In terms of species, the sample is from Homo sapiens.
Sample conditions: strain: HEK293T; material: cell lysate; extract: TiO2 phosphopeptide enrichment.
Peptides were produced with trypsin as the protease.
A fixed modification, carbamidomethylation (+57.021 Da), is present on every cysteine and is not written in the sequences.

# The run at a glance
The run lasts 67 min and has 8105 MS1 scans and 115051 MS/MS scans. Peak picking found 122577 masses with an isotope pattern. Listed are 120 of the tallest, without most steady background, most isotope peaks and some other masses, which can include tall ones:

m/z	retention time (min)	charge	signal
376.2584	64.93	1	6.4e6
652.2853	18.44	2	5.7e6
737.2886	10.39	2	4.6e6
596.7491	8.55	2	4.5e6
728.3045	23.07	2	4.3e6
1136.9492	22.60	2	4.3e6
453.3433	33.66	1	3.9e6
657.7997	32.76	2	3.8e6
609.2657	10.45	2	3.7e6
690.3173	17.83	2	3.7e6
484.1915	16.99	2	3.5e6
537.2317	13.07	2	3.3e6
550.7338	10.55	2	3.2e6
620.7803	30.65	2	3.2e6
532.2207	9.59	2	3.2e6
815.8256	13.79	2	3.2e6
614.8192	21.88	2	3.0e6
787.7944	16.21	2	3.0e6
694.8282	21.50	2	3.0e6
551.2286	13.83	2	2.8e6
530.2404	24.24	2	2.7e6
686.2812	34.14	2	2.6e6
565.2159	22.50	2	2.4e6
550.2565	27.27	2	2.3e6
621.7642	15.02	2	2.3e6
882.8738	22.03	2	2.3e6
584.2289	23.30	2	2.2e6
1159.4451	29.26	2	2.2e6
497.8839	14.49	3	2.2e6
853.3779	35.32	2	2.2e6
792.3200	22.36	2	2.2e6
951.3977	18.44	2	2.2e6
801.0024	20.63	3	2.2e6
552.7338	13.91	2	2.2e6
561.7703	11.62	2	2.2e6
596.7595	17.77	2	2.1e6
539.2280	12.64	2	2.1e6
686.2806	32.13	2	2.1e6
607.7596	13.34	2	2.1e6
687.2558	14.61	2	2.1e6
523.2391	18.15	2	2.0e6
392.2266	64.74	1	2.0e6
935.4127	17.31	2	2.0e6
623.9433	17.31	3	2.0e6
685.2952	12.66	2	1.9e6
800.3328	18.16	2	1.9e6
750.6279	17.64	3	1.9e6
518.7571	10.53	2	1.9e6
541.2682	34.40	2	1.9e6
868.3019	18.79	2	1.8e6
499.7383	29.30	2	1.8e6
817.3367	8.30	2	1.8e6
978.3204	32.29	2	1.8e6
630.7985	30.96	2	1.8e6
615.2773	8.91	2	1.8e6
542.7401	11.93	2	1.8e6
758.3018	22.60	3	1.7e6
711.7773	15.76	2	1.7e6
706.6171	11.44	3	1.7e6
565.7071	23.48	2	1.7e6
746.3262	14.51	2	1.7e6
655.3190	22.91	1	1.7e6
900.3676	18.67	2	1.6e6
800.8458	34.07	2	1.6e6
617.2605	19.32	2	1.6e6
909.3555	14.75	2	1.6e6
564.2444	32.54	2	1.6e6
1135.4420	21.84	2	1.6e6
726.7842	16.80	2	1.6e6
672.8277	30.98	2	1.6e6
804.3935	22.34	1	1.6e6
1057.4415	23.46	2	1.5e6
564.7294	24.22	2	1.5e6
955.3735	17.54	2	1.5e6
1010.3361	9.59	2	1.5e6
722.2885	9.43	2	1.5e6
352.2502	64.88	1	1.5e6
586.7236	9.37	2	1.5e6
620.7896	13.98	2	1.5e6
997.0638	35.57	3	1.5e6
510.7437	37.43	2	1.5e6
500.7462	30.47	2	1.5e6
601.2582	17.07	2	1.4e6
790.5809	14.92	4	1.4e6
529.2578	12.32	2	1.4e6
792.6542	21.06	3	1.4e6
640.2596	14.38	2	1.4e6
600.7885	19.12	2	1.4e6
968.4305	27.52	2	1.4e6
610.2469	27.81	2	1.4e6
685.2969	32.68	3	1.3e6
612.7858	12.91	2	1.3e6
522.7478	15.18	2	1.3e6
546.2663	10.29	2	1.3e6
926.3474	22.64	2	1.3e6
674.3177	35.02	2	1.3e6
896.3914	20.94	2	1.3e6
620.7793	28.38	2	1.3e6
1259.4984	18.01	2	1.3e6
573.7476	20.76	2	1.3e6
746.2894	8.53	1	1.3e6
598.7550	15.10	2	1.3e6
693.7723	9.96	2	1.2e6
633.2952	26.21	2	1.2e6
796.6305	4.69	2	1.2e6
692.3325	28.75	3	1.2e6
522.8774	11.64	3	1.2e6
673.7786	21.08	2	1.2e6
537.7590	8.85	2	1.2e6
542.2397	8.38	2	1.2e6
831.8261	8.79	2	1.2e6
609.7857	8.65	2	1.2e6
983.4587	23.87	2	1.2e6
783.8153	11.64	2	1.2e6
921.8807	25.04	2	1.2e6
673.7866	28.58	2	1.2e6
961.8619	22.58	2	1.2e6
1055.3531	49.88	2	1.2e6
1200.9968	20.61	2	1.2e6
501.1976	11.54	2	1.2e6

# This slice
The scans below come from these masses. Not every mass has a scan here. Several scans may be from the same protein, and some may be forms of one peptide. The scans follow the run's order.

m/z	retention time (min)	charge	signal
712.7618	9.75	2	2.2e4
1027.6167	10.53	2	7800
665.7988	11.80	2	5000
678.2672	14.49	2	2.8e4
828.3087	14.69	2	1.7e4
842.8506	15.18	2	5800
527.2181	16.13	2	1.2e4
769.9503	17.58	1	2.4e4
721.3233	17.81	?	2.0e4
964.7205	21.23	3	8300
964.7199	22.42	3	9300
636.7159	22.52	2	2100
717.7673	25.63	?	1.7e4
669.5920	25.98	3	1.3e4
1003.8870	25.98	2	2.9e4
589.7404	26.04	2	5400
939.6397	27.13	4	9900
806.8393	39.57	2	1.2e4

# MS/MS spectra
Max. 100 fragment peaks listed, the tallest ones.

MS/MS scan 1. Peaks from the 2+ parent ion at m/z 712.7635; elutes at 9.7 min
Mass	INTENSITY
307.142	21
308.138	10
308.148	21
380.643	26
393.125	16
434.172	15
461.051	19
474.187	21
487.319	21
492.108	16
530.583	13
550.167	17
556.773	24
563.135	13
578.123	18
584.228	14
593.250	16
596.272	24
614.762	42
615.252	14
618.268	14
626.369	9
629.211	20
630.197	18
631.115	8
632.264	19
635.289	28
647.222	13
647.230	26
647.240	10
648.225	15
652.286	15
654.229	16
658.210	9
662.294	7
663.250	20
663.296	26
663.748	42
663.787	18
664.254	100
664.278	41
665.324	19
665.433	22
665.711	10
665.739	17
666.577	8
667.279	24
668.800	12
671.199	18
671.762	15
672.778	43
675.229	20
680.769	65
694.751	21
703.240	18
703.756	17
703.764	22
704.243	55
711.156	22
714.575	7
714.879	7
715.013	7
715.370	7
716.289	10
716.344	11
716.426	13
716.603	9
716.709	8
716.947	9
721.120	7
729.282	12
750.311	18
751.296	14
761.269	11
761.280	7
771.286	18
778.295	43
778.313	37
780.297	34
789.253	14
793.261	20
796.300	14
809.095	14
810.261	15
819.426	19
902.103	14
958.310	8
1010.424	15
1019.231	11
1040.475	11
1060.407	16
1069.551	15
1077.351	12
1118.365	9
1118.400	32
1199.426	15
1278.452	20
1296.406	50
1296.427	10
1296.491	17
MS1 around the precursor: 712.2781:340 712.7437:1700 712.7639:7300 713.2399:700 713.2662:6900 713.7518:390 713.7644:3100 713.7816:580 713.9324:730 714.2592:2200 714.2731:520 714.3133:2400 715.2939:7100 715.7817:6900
Call: REACTCPY(+79.97)CK
Certainty: fairly confident
Alternatives: none
Ion assignments:
307.142 → y2
380.643 → b6-18^2
550.167 → y3
618.268 → b5
629.211 → y4-18
630.197 → y4-17
647.222 → y4
703.756 → p-18^2
704.243 → p-17^2
761.269 → b6-17
778.295 → b6
1118.365 → b8

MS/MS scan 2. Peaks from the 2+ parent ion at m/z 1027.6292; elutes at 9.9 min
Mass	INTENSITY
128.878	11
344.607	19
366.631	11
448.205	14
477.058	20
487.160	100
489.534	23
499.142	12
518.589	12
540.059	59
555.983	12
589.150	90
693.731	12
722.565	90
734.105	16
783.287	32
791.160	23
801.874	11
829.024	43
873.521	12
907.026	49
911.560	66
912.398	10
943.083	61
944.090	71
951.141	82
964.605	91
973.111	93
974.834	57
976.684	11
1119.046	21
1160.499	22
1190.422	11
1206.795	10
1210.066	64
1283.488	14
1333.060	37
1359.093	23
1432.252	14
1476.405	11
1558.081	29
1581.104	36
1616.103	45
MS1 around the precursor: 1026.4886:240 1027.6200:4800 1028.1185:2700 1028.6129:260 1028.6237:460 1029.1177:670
Call: none found

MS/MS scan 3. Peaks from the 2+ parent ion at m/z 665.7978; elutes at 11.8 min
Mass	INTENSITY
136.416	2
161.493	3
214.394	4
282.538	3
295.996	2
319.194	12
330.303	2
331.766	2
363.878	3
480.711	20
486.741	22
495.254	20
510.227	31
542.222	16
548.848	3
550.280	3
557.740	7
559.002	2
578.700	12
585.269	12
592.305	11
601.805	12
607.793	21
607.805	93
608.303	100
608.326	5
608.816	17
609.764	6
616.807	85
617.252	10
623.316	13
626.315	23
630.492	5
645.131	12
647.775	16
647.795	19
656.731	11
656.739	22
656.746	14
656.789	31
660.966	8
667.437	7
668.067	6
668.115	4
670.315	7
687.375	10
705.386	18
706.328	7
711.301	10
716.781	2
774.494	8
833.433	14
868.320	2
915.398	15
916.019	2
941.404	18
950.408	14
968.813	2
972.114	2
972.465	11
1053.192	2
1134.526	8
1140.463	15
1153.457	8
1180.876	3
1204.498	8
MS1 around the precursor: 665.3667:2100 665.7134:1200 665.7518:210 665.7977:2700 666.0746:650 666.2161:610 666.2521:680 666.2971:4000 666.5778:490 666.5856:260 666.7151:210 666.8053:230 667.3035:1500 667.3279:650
Call: KDSS(+79.97)QLGTDATK
Certainty: leaning
Alternatives: KDS(+79.97)SQLGTDATK (doubtful)
These differ only in where the modification sits.
Ion assignments (first sequence):
319.194 → y3
495.254 → y10-98^2
542.222 → b10^2
592.305 → y6
616.807 → p-98^2
656.789 → p-18^2
687.375 → y7-18
705.386 → y7
833.433 → y8

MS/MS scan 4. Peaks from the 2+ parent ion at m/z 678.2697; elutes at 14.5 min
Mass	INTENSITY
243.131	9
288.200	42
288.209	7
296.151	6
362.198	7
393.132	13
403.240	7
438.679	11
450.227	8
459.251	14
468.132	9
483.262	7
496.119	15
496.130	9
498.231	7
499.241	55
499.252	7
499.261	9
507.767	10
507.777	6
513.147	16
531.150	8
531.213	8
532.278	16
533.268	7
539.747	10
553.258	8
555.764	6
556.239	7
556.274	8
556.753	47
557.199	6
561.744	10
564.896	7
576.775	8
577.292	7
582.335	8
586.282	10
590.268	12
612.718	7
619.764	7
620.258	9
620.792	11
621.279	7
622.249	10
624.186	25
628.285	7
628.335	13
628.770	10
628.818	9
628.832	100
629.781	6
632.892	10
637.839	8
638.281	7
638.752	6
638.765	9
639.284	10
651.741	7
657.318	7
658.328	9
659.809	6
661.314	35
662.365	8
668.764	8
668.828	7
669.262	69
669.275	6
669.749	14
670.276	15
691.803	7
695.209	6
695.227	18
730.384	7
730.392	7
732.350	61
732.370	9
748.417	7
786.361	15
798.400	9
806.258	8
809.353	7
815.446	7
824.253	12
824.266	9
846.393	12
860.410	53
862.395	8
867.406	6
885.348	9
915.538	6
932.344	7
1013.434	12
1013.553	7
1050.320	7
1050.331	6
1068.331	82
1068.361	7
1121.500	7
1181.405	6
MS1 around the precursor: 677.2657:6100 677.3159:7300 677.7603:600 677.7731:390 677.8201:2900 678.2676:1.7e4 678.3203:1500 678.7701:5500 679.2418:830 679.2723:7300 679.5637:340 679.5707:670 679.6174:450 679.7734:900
Call: Y(+79.97)DHQAEEDLR
Certainty: confident
Alternatives: none
Ion assignments:
288.200 → y2
468.132 → a3
496.119 → b3
499.241 → y8^2
532.278 → y4
556.753 → y9^2
624.186 → b4
661.314 → y5
669.262 → p-18^2
669.749 → p-17^2
695.227 → b5
732.350 → y6
806.258 → b6-18
824.266 → b6
860.410 → y7
1050.320 → b8-18
1068.331 → b8
1181.405 → b9

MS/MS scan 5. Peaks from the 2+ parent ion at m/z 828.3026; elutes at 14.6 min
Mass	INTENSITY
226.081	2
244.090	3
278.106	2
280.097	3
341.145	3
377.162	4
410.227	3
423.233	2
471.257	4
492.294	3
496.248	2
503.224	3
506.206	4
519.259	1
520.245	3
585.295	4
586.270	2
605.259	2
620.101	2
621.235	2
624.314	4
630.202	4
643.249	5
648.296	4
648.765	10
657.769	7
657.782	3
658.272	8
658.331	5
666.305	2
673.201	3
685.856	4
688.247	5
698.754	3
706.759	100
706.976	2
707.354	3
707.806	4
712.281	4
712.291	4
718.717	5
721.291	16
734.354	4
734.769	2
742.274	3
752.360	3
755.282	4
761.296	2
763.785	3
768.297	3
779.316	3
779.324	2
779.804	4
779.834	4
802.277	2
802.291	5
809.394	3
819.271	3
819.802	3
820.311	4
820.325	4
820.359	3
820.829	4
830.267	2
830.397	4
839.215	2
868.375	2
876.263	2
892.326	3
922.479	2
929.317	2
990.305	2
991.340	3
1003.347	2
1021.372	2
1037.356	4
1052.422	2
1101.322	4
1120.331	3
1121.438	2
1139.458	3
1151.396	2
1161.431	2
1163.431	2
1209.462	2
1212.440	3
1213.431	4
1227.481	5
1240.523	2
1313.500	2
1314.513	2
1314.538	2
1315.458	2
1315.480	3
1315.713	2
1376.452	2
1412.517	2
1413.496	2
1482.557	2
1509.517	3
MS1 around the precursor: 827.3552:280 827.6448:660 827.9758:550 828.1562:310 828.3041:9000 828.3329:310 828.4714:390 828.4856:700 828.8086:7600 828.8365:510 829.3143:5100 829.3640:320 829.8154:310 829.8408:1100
Call: ENPPVEDSS(+79.97)DEDDK
Certainty: leaning
Alternatives: ENPPVEDS(+79.97)SDEDDK (doubtful)
These differ only in where the modification sits.
Ion assignments (first sequence):
226.081 → b2-18
244.090 → b2
341.145 → b3
377.162 → y3
506.206 → y4
519.259 → b5-18
520.245 → b5-17
621.235 → y5
648.296 → b6-18
657.769 → y12-98^2
658.272 → y12-98^2 13C
666.305 → b6
706.759 → y12^2
763.785 → y13^2
779.316 → p-98^2
819.802 → p-17^2
820.311 → p-17^2 13C
868.375 → b8
892.326 → y8-98
990.305 → y8
1021.372 → y9-98
1052.422 → b10-98
1101.322 → y9-18
1314.538 → y12-98
1315.458 → y11
1376.452 → b12-18
1412.517 → y12
1509.517 → b13

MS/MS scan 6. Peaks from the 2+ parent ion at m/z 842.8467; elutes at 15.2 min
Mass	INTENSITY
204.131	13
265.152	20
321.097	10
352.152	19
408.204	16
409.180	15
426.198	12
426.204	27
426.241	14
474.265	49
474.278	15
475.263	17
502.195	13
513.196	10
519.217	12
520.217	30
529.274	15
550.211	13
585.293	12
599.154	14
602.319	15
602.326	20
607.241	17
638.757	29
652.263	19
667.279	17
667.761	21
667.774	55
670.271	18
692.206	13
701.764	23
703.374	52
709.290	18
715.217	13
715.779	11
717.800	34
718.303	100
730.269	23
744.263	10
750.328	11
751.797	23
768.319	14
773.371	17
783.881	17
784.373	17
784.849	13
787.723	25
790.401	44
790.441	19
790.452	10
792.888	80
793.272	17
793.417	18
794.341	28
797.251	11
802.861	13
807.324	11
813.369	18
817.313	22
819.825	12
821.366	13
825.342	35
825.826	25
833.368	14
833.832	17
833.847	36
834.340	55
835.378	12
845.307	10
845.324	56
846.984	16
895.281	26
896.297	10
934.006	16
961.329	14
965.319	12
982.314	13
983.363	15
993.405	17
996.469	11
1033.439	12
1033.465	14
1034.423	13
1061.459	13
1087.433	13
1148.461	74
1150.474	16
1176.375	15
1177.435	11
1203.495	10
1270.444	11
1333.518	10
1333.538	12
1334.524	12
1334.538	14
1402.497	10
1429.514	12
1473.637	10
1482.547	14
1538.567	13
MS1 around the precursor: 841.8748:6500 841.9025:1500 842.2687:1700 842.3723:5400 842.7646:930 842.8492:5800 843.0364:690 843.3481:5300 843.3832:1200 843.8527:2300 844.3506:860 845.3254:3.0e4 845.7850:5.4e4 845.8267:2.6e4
Call: SYTGQDY(+79.97)STQGNVGK
Certainty: confident
Alternatives: none
Ion assignments:
204.131 → y2
352.152 → b3
474.265 → y5
519.217 → b5-18
585.293 → y6-17
602.326 → y6
638.757 → y11^2
652.263 → b6
667.279 → y12^2
703.374 → y7
709.290 → y13-17^2
717.800 → y13^2
773.371 → y8-17
790.401 → y8
833.847 → p-18^2
834.340 → p-17^2
895.281 → b7
982.314 → b8
1033.439 → y9
1148.461 → y10
1333.538 → y12
1334.538 → y12 13C
1538.567 → b14

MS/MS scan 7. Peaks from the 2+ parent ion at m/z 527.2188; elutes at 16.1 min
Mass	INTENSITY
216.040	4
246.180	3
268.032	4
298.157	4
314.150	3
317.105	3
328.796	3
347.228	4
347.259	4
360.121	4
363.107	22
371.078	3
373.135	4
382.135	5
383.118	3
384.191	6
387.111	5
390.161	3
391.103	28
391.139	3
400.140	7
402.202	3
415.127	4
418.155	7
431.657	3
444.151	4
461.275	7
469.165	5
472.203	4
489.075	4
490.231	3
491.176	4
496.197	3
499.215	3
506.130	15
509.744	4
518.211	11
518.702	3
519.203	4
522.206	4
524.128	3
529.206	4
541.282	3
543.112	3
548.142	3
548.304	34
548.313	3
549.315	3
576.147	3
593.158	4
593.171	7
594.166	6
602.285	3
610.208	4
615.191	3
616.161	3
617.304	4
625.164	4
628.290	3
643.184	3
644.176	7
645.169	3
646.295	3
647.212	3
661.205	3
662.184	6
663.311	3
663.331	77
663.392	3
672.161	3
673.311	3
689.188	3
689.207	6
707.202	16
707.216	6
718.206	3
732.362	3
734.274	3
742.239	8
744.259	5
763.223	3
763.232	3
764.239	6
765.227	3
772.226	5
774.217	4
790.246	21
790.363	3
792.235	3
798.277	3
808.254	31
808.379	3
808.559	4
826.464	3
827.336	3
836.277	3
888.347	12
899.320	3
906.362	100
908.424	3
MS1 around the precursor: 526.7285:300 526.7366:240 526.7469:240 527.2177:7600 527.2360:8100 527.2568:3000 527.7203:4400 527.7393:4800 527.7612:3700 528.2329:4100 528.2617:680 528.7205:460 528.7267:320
Call: FY(+79.97)DSNTVK
Certainty: confident
Alternatives: none
Ion assignments:
216.040 → Y(ph) immonium
246.180 → y2
347.228 → y3
363.107 → a2
391.103 → b2
418.155 → int. DSNT
461.275 → y4
506.130 → b3
518.211 → p-18^2
518.702 → p-17^2
548.304 → y5
593.158 → b4
646.295 → y6-17
663.331 → y6
689.188 → b5-18
707.202 → b5
790.246 → b6-18
808.254 → b6
888.347 → y7-18
906.362 → y7

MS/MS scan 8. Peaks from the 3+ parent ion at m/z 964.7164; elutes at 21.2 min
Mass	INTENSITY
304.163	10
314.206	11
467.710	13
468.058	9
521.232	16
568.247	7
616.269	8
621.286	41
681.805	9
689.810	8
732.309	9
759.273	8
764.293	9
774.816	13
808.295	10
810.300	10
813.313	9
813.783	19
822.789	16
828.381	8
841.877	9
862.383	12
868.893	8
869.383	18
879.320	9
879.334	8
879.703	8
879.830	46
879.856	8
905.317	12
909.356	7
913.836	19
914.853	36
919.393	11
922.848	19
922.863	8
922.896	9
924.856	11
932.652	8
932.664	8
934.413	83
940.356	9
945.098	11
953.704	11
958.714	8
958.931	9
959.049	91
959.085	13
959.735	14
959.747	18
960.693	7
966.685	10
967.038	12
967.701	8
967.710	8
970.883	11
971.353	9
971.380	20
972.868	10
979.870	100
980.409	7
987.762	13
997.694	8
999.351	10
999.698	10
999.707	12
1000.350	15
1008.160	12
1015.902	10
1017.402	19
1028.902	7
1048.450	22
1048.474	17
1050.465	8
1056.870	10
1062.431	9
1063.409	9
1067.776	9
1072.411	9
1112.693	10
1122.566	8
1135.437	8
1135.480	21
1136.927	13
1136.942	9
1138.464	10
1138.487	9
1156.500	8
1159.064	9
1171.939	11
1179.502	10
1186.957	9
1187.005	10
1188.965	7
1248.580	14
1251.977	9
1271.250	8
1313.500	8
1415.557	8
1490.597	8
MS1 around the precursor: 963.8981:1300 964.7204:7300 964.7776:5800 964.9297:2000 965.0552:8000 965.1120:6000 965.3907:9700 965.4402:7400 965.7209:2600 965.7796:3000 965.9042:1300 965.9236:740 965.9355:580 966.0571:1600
Call: RGPNY(+79.97)TSGY(+79.97)GTNSELSNPSETESER
Certainty: fairly confident
Alternatives: none
Ion assignments:
304.163 → y2
467.710 → y8^2
568.247 → y10^2
616.269 → y11-17^2
621.286 → y5
732.309 → y6-18
813.783 → b14-18^2
822.789 → b14^2
868.893 → y16^2
879.334 → b15^2
913.836 → b16-18^2
922.848 → b16^2
934.413 → y8
958.714 → p-18^3
959.049 → p-17^3
971.353 → b17-17^2
979.870 → b17^2
1048.450 → y9
1062.431 → y19^2
1063.409 → b19-17^2
1135.480 → y10
1186.957 → b21^2
1248.580 → y11

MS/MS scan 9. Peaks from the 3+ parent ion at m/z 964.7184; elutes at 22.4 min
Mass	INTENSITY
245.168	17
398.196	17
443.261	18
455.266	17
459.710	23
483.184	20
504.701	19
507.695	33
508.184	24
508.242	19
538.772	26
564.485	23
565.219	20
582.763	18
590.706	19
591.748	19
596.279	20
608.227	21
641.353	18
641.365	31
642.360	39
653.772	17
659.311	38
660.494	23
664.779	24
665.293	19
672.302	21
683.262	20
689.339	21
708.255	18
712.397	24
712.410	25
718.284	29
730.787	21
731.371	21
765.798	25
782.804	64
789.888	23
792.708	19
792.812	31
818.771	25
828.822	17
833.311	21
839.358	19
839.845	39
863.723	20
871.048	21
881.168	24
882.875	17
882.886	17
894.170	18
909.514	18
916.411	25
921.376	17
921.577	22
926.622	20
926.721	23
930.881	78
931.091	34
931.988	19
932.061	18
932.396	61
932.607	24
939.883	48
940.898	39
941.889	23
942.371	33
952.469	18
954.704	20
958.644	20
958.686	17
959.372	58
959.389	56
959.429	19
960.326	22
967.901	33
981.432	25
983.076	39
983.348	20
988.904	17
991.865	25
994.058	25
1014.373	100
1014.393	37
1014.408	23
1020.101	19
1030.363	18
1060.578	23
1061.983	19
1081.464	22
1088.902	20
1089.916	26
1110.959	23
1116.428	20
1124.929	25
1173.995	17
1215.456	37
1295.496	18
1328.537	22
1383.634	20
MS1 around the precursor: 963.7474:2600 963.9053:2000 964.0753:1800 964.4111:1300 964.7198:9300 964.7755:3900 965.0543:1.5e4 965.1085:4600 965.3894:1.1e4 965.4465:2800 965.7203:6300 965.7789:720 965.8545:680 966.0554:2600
Call: RGPNYTSGY(+79.97)GTNSELSNPSETES(+79.97)ER
Certainty: tentative
Alternatives: RGPNYTSGY(+79.97)GTNSELSNPSET(+79.97)ESER (doubtful)
These differ only in where the modification sits.
Ion assignments (first sequence):
507.695 → y8^2
608.227 → y10^2
664.779 → y11^2
672.302 → b6-17
689.339 → b6
718.284 → b13^2
782.804 → b14^2
839.358 → b15^2
882.875 → b16^2
916.411 → y8-98
930.881 → b17-18^2
932.061 → p-98^3
939.883 → b17^2
1014.373 → y8
1030.363 → y17^2
1116.428 → b10-17
1215.456 → y10
1328.537 → y11

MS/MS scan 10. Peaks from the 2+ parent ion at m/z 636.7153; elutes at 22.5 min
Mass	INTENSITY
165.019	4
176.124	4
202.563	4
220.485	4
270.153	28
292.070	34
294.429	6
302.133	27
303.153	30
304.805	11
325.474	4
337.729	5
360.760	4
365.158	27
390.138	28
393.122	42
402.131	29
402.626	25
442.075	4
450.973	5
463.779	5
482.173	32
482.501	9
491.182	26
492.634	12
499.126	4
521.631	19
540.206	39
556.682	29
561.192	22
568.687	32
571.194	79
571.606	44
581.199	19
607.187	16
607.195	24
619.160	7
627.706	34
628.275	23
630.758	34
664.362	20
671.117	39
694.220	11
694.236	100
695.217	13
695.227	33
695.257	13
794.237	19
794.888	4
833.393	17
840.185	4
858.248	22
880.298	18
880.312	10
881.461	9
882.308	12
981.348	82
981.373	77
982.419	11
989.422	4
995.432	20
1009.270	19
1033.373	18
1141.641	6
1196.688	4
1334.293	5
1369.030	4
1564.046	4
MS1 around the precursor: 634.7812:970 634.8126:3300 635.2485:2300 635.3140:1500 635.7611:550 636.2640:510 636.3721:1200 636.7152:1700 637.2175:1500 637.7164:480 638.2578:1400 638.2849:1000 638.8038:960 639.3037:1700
Call: MCTWSY(+79.97)CGK
Certainty: confident
Alternatives: none
Ion assignments:
393.122 → b3
482.173 → y7-18^2
491.182 → y7^2
561.192 → b4-18
571.194 → y8^2
607.195 → y4
627.706 → p-18^2
694.220 → y5
880.312 → y6
981.348 → y7

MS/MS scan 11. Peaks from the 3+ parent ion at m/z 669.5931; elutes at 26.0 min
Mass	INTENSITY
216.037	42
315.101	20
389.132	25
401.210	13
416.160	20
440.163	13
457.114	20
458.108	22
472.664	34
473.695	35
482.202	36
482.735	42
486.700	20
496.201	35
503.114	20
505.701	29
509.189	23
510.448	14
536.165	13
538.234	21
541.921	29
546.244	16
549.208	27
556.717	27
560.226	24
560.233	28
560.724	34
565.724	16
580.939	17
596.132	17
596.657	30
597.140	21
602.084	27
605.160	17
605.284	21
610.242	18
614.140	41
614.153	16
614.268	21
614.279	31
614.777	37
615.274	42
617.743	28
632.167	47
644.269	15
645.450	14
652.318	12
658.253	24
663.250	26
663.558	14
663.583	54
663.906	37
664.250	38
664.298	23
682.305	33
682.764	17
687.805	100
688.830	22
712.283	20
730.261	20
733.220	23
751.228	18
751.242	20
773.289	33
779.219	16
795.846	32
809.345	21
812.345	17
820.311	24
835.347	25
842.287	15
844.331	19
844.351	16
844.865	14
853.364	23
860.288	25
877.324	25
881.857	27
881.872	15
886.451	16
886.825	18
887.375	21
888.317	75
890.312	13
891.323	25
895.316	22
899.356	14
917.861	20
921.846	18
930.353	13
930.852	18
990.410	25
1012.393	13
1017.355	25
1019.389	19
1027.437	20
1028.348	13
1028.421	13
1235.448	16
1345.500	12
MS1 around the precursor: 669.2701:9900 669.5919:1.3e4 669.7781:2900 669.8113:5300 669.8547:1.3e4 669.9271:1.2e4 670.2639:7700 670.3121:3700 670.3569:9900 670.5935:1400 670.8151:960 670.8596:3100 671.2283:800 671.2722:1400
Call: FSY(+79.97)RENLEDEY(+79.97)EPR
Certainty: confident
Alternatives: none
Ion assignments:
401.210 → y3
486.700 → b7-18^2
509.189 → y7^2
556.717 → y8-18^2
560.226 → b8^2
565.724 → y8^2
617.743 → b9^2
663.583 → p-18^3
663.906 → p-17^3
773.289 → y5
860.288 → b6-17
877.324 → b6
886.825 → y12^2
888.317 → y6
921.846 → y13-17^2
930.353 → y13^2
930.852 → y13^2 13C
990.410 → b7
1017.355 → y7
1345.500 → b10-18

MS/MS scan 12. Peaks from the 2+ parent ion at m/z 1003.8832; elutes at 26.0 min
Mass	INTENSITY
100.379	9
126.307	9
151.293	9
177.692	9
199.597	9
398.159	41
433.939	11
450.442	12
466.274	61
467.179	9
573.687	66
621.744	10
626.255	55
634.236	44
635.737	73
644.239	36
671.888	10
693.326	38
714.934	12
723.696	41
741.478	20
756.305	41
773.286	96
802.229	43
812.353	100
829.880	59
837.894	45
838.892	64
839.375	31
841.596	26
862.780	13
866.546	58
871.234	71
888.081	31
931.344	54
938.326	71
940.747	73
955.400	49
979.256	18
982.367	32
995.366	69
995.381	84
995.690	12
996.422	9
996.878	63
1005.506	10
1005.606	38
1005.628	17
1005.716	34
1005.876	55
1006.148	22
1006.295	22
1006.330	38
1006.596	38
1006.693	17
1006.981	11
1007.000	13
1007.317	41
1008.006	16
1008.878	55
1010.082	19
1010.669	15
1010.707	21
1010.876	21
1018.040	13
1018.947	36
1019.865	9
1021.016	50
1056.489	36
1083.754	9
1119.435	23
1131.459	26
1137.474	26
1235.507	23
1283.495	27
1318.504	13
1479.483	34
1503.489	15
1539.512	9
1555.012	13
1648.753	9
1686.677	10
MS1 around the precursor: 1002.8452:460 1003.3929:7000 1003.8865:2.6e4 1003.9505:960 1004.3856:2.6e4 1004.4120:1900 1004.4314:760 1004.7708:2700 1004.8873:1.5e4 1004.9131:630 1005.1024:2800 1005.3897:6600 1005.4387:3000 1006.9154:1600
Call: FSY(+79.97)RENLEDEY(+79.97)EPR
Certainty: leaning
Alternatives: FS(+79.97)YRENLEDEY(+79.97)EPR (doubtful)
These differ only in where the modification sits.
Ion assignments (first sequence):
634.236 → b4
644.239 → y4
756.305 → y11-18^2
773.286 → y5
995.366 → p-17^2
1119.435 → b8

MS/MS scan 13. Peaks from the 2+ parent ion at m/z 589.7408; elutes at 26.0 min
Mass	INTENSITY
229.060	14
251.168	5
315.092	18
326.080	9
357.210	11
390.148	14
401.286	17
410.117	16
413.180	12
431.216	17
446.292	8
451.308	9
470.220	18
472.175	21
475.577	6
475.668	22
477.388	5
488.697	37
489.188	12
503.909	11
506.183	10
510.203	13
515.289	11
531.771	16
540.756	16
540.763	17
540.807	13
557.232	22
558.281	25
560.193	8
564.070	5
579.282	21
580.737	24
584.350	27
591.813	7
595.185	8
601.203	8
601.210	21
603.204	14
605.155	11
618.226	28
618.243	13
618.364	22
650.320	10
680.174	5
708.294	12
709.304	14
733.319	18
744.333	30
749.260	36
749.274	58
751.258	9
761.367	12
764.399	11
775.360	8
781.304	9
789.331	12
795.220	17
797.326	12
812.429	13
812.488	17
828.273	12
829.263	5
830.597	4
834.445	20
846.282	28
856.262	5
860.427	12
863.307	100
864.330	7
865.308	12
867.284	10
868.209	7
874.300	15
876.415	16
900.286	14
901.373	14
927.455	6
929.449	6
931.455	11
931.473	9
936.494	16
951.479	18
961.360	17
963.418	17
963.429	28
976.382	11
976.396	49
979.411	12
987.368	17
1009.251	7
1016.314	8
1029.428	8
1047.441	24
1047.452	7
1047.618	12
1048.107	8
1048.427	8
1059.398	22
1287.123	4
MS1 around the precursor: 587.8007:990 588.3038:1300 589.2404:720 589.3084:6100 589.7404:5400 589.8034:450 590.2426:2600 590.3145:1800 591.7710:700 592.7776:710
Call: MALNMNNY(+79.97)K
Certainty: confident
Alternatives: none
Ion assignments:
390.148 → y2
413.180 → b4-17
488.697 → y7^2
540.756 → p-98^2
580.737 → p-18^2
601.203 → y4-17
618.226 → y4
749.274 → y5
789.331 → b7
846.282 → y6-17
863.307 → y6
976.396 → y7
1047.441 → y8

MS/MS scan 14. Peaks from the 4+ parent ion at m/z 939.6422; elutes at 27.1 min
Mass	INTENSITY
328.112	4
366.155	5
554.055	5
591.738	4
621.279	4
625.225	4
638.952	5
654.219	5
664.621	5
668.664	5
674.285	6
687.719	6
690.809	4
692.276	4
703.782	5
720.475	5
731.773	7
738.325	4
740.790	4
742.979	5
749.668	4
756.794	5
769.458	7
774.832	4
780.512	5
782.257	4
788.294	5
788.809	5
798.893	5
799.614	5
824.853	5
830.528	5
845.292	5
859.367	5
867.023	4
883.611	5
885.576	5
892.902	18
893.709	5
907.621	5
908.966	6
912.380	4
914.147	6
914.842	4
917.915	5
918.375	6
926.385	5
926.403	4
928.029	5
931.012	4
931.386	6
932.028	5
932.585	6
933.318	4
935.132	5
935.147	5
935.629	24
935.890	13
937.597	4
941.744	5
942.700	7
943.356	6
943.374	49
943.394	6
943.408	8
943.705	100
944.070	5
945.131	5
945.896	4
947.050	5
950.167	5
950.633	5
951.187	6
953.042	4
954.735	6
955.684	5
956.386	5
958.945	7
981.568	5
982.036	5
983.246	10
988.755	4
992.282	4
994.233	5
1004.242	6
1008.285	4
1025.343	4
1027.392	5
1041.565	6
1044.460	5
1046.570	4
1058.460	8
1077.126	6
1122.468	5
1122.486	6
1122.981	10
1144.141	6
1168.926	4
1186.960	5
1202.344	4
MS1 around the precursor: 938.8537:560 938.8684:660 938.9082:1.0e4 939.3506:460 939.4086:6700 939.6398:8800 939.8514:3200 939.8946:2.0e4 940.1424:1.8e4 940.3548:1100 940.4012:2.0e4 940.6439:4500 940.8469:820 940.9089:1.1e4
Call: DPDSNPY(+79.97)SLLDNTESDQTADTDASESHHSTNRR
Certainty: tentative
Alternatives: DPDS(+79.97)NPYSLLDNTESDQTADTDASESHHSTNRR (doubtful)
These differ only in where the modification sits.
Ion assignments (first sequence):
328.112 → b3
892.902 → y16^2
935.132 → p-18^4
1122.486 → y20^2
1122.981 → y20^2 13C

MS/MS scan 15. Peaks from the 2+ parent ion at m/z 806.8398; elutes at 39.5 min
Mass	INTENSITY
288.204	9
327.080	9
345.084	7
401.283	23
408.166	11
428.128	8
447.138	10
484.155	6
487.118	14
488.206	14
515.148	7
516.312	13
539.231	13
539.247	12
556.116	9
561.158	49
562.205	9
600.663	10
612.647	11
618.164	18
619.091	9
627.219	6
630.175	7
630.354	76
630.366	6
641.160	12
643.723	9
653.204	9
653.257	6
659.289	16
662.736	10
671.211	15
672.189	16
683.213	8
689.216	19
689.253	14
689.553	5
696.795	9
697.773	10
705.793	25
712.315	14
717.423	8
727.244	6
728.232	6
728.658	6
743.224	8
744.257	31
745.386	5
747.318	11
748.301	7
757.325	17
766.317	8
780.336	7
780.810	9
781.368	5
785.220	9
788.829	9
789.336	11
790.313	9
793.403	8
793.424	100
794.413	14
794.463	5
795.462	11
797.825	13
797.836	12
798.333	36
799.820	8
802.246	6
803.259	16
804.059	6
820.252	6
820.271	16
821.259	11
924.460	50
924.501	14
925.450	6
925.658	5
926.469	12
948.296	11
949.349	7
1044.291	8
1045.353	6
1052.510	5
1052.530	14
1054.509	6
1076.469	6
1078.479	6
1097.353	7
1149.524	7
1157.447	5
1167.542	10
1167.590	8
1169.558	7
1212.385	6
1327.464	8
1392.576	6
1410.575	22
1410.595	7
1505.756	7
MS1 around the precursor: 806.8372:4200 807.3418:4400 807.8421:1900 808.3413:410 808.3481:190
Call: TTY(+79.97)DQMYNDLLR
Certainty: confident
Alternatives: none
Ion assignments:
288.204 → y2
345.084 → int. TY(+79.97)
401.283 → y3
428.128 → b3-18
487.118 → int. Y(+79.97)DQ
516.312 → y4
561.158 → b4
618.164 → int. Y(+79.97)DQM
630.354 → y5
671.211 → b5-18
672.189 → b5-17
689.216 → b5
696.795 → y10-18^2
705.793 → y10^2
747.318 → y11-18^2
793.424 → y6
797.836 → p-18^2
798.333 → p-17^2
802.246 → b6-18
820.252 → b6
924.460 → y7
1052.510 → y8
1097.353 → b8
1149.524 → y9-18
1167.542 → y9
1212.385 → b9
1392.576 → y10-18
1410.575 → y10

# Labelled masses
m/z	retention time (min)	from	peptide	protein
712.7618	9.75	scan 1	REACTCPY(+79.97)CK	SP1
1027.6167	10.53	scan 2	no label	-
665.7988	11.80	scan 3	KDSS(+79.97)QLGTDATK (site uncertain)	EPB41L2
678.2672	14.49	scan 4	Y(+79.97)DHQAEEDLR	CNN3
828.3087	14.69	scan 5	ENPPVEDSS(+79.97)DEDDK (site uncertain)	STT3B
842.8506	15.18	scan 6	SYTGQDY(+79.97)STQGNVGK	PRIM2
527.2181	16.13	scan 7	FY(+79.97)DSNTVK	PAK2
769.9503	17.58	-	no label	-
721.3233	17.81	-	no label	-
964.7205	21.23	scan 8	RGPNY(+79.97)TSGY(+79.97)GTNSELSNPSETESER	FXR1
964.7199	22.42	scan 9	RGPNYTSGY(+79.97)GTNSELSNPSETES(+79.97)ER (only a guess)	FXR1, if the peptide is right
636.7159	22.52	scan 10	MCTWSY(+79.97)CGK	SP1
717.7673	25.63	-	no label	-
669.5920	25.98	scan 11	FSY(+79.97)RENLEDEY(+79.97)EPR	PRIM2
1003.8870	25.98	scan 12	FSY(+79.97)RENLEDEY(+79.97)EPR (site uncertain)	PRIM2
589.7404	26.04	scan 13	MALNMNNY(+79.97)K	NEBL
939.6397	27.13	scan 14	DPDSNPY(+79.97)SLLDNTESDQTADTDASESHHSTNRR (only a guess)	FXR1, if the peptide is right
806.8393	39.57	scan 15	TTY(+79.97)DQMYNDLLR	SSU72

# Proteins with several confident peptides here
- Scans 1 and 10: 2 peptides of Transcription factor Sp1 (SP1, P08047). These scans cover residues 601-610 and 657-665 of its 785 residues.
- Scans 6, 11 and 12: 2 peptides of DNA primase large subunit (PRIM2, P49643). These scans cover residues 83-96 and 256-270 of its 509 residues.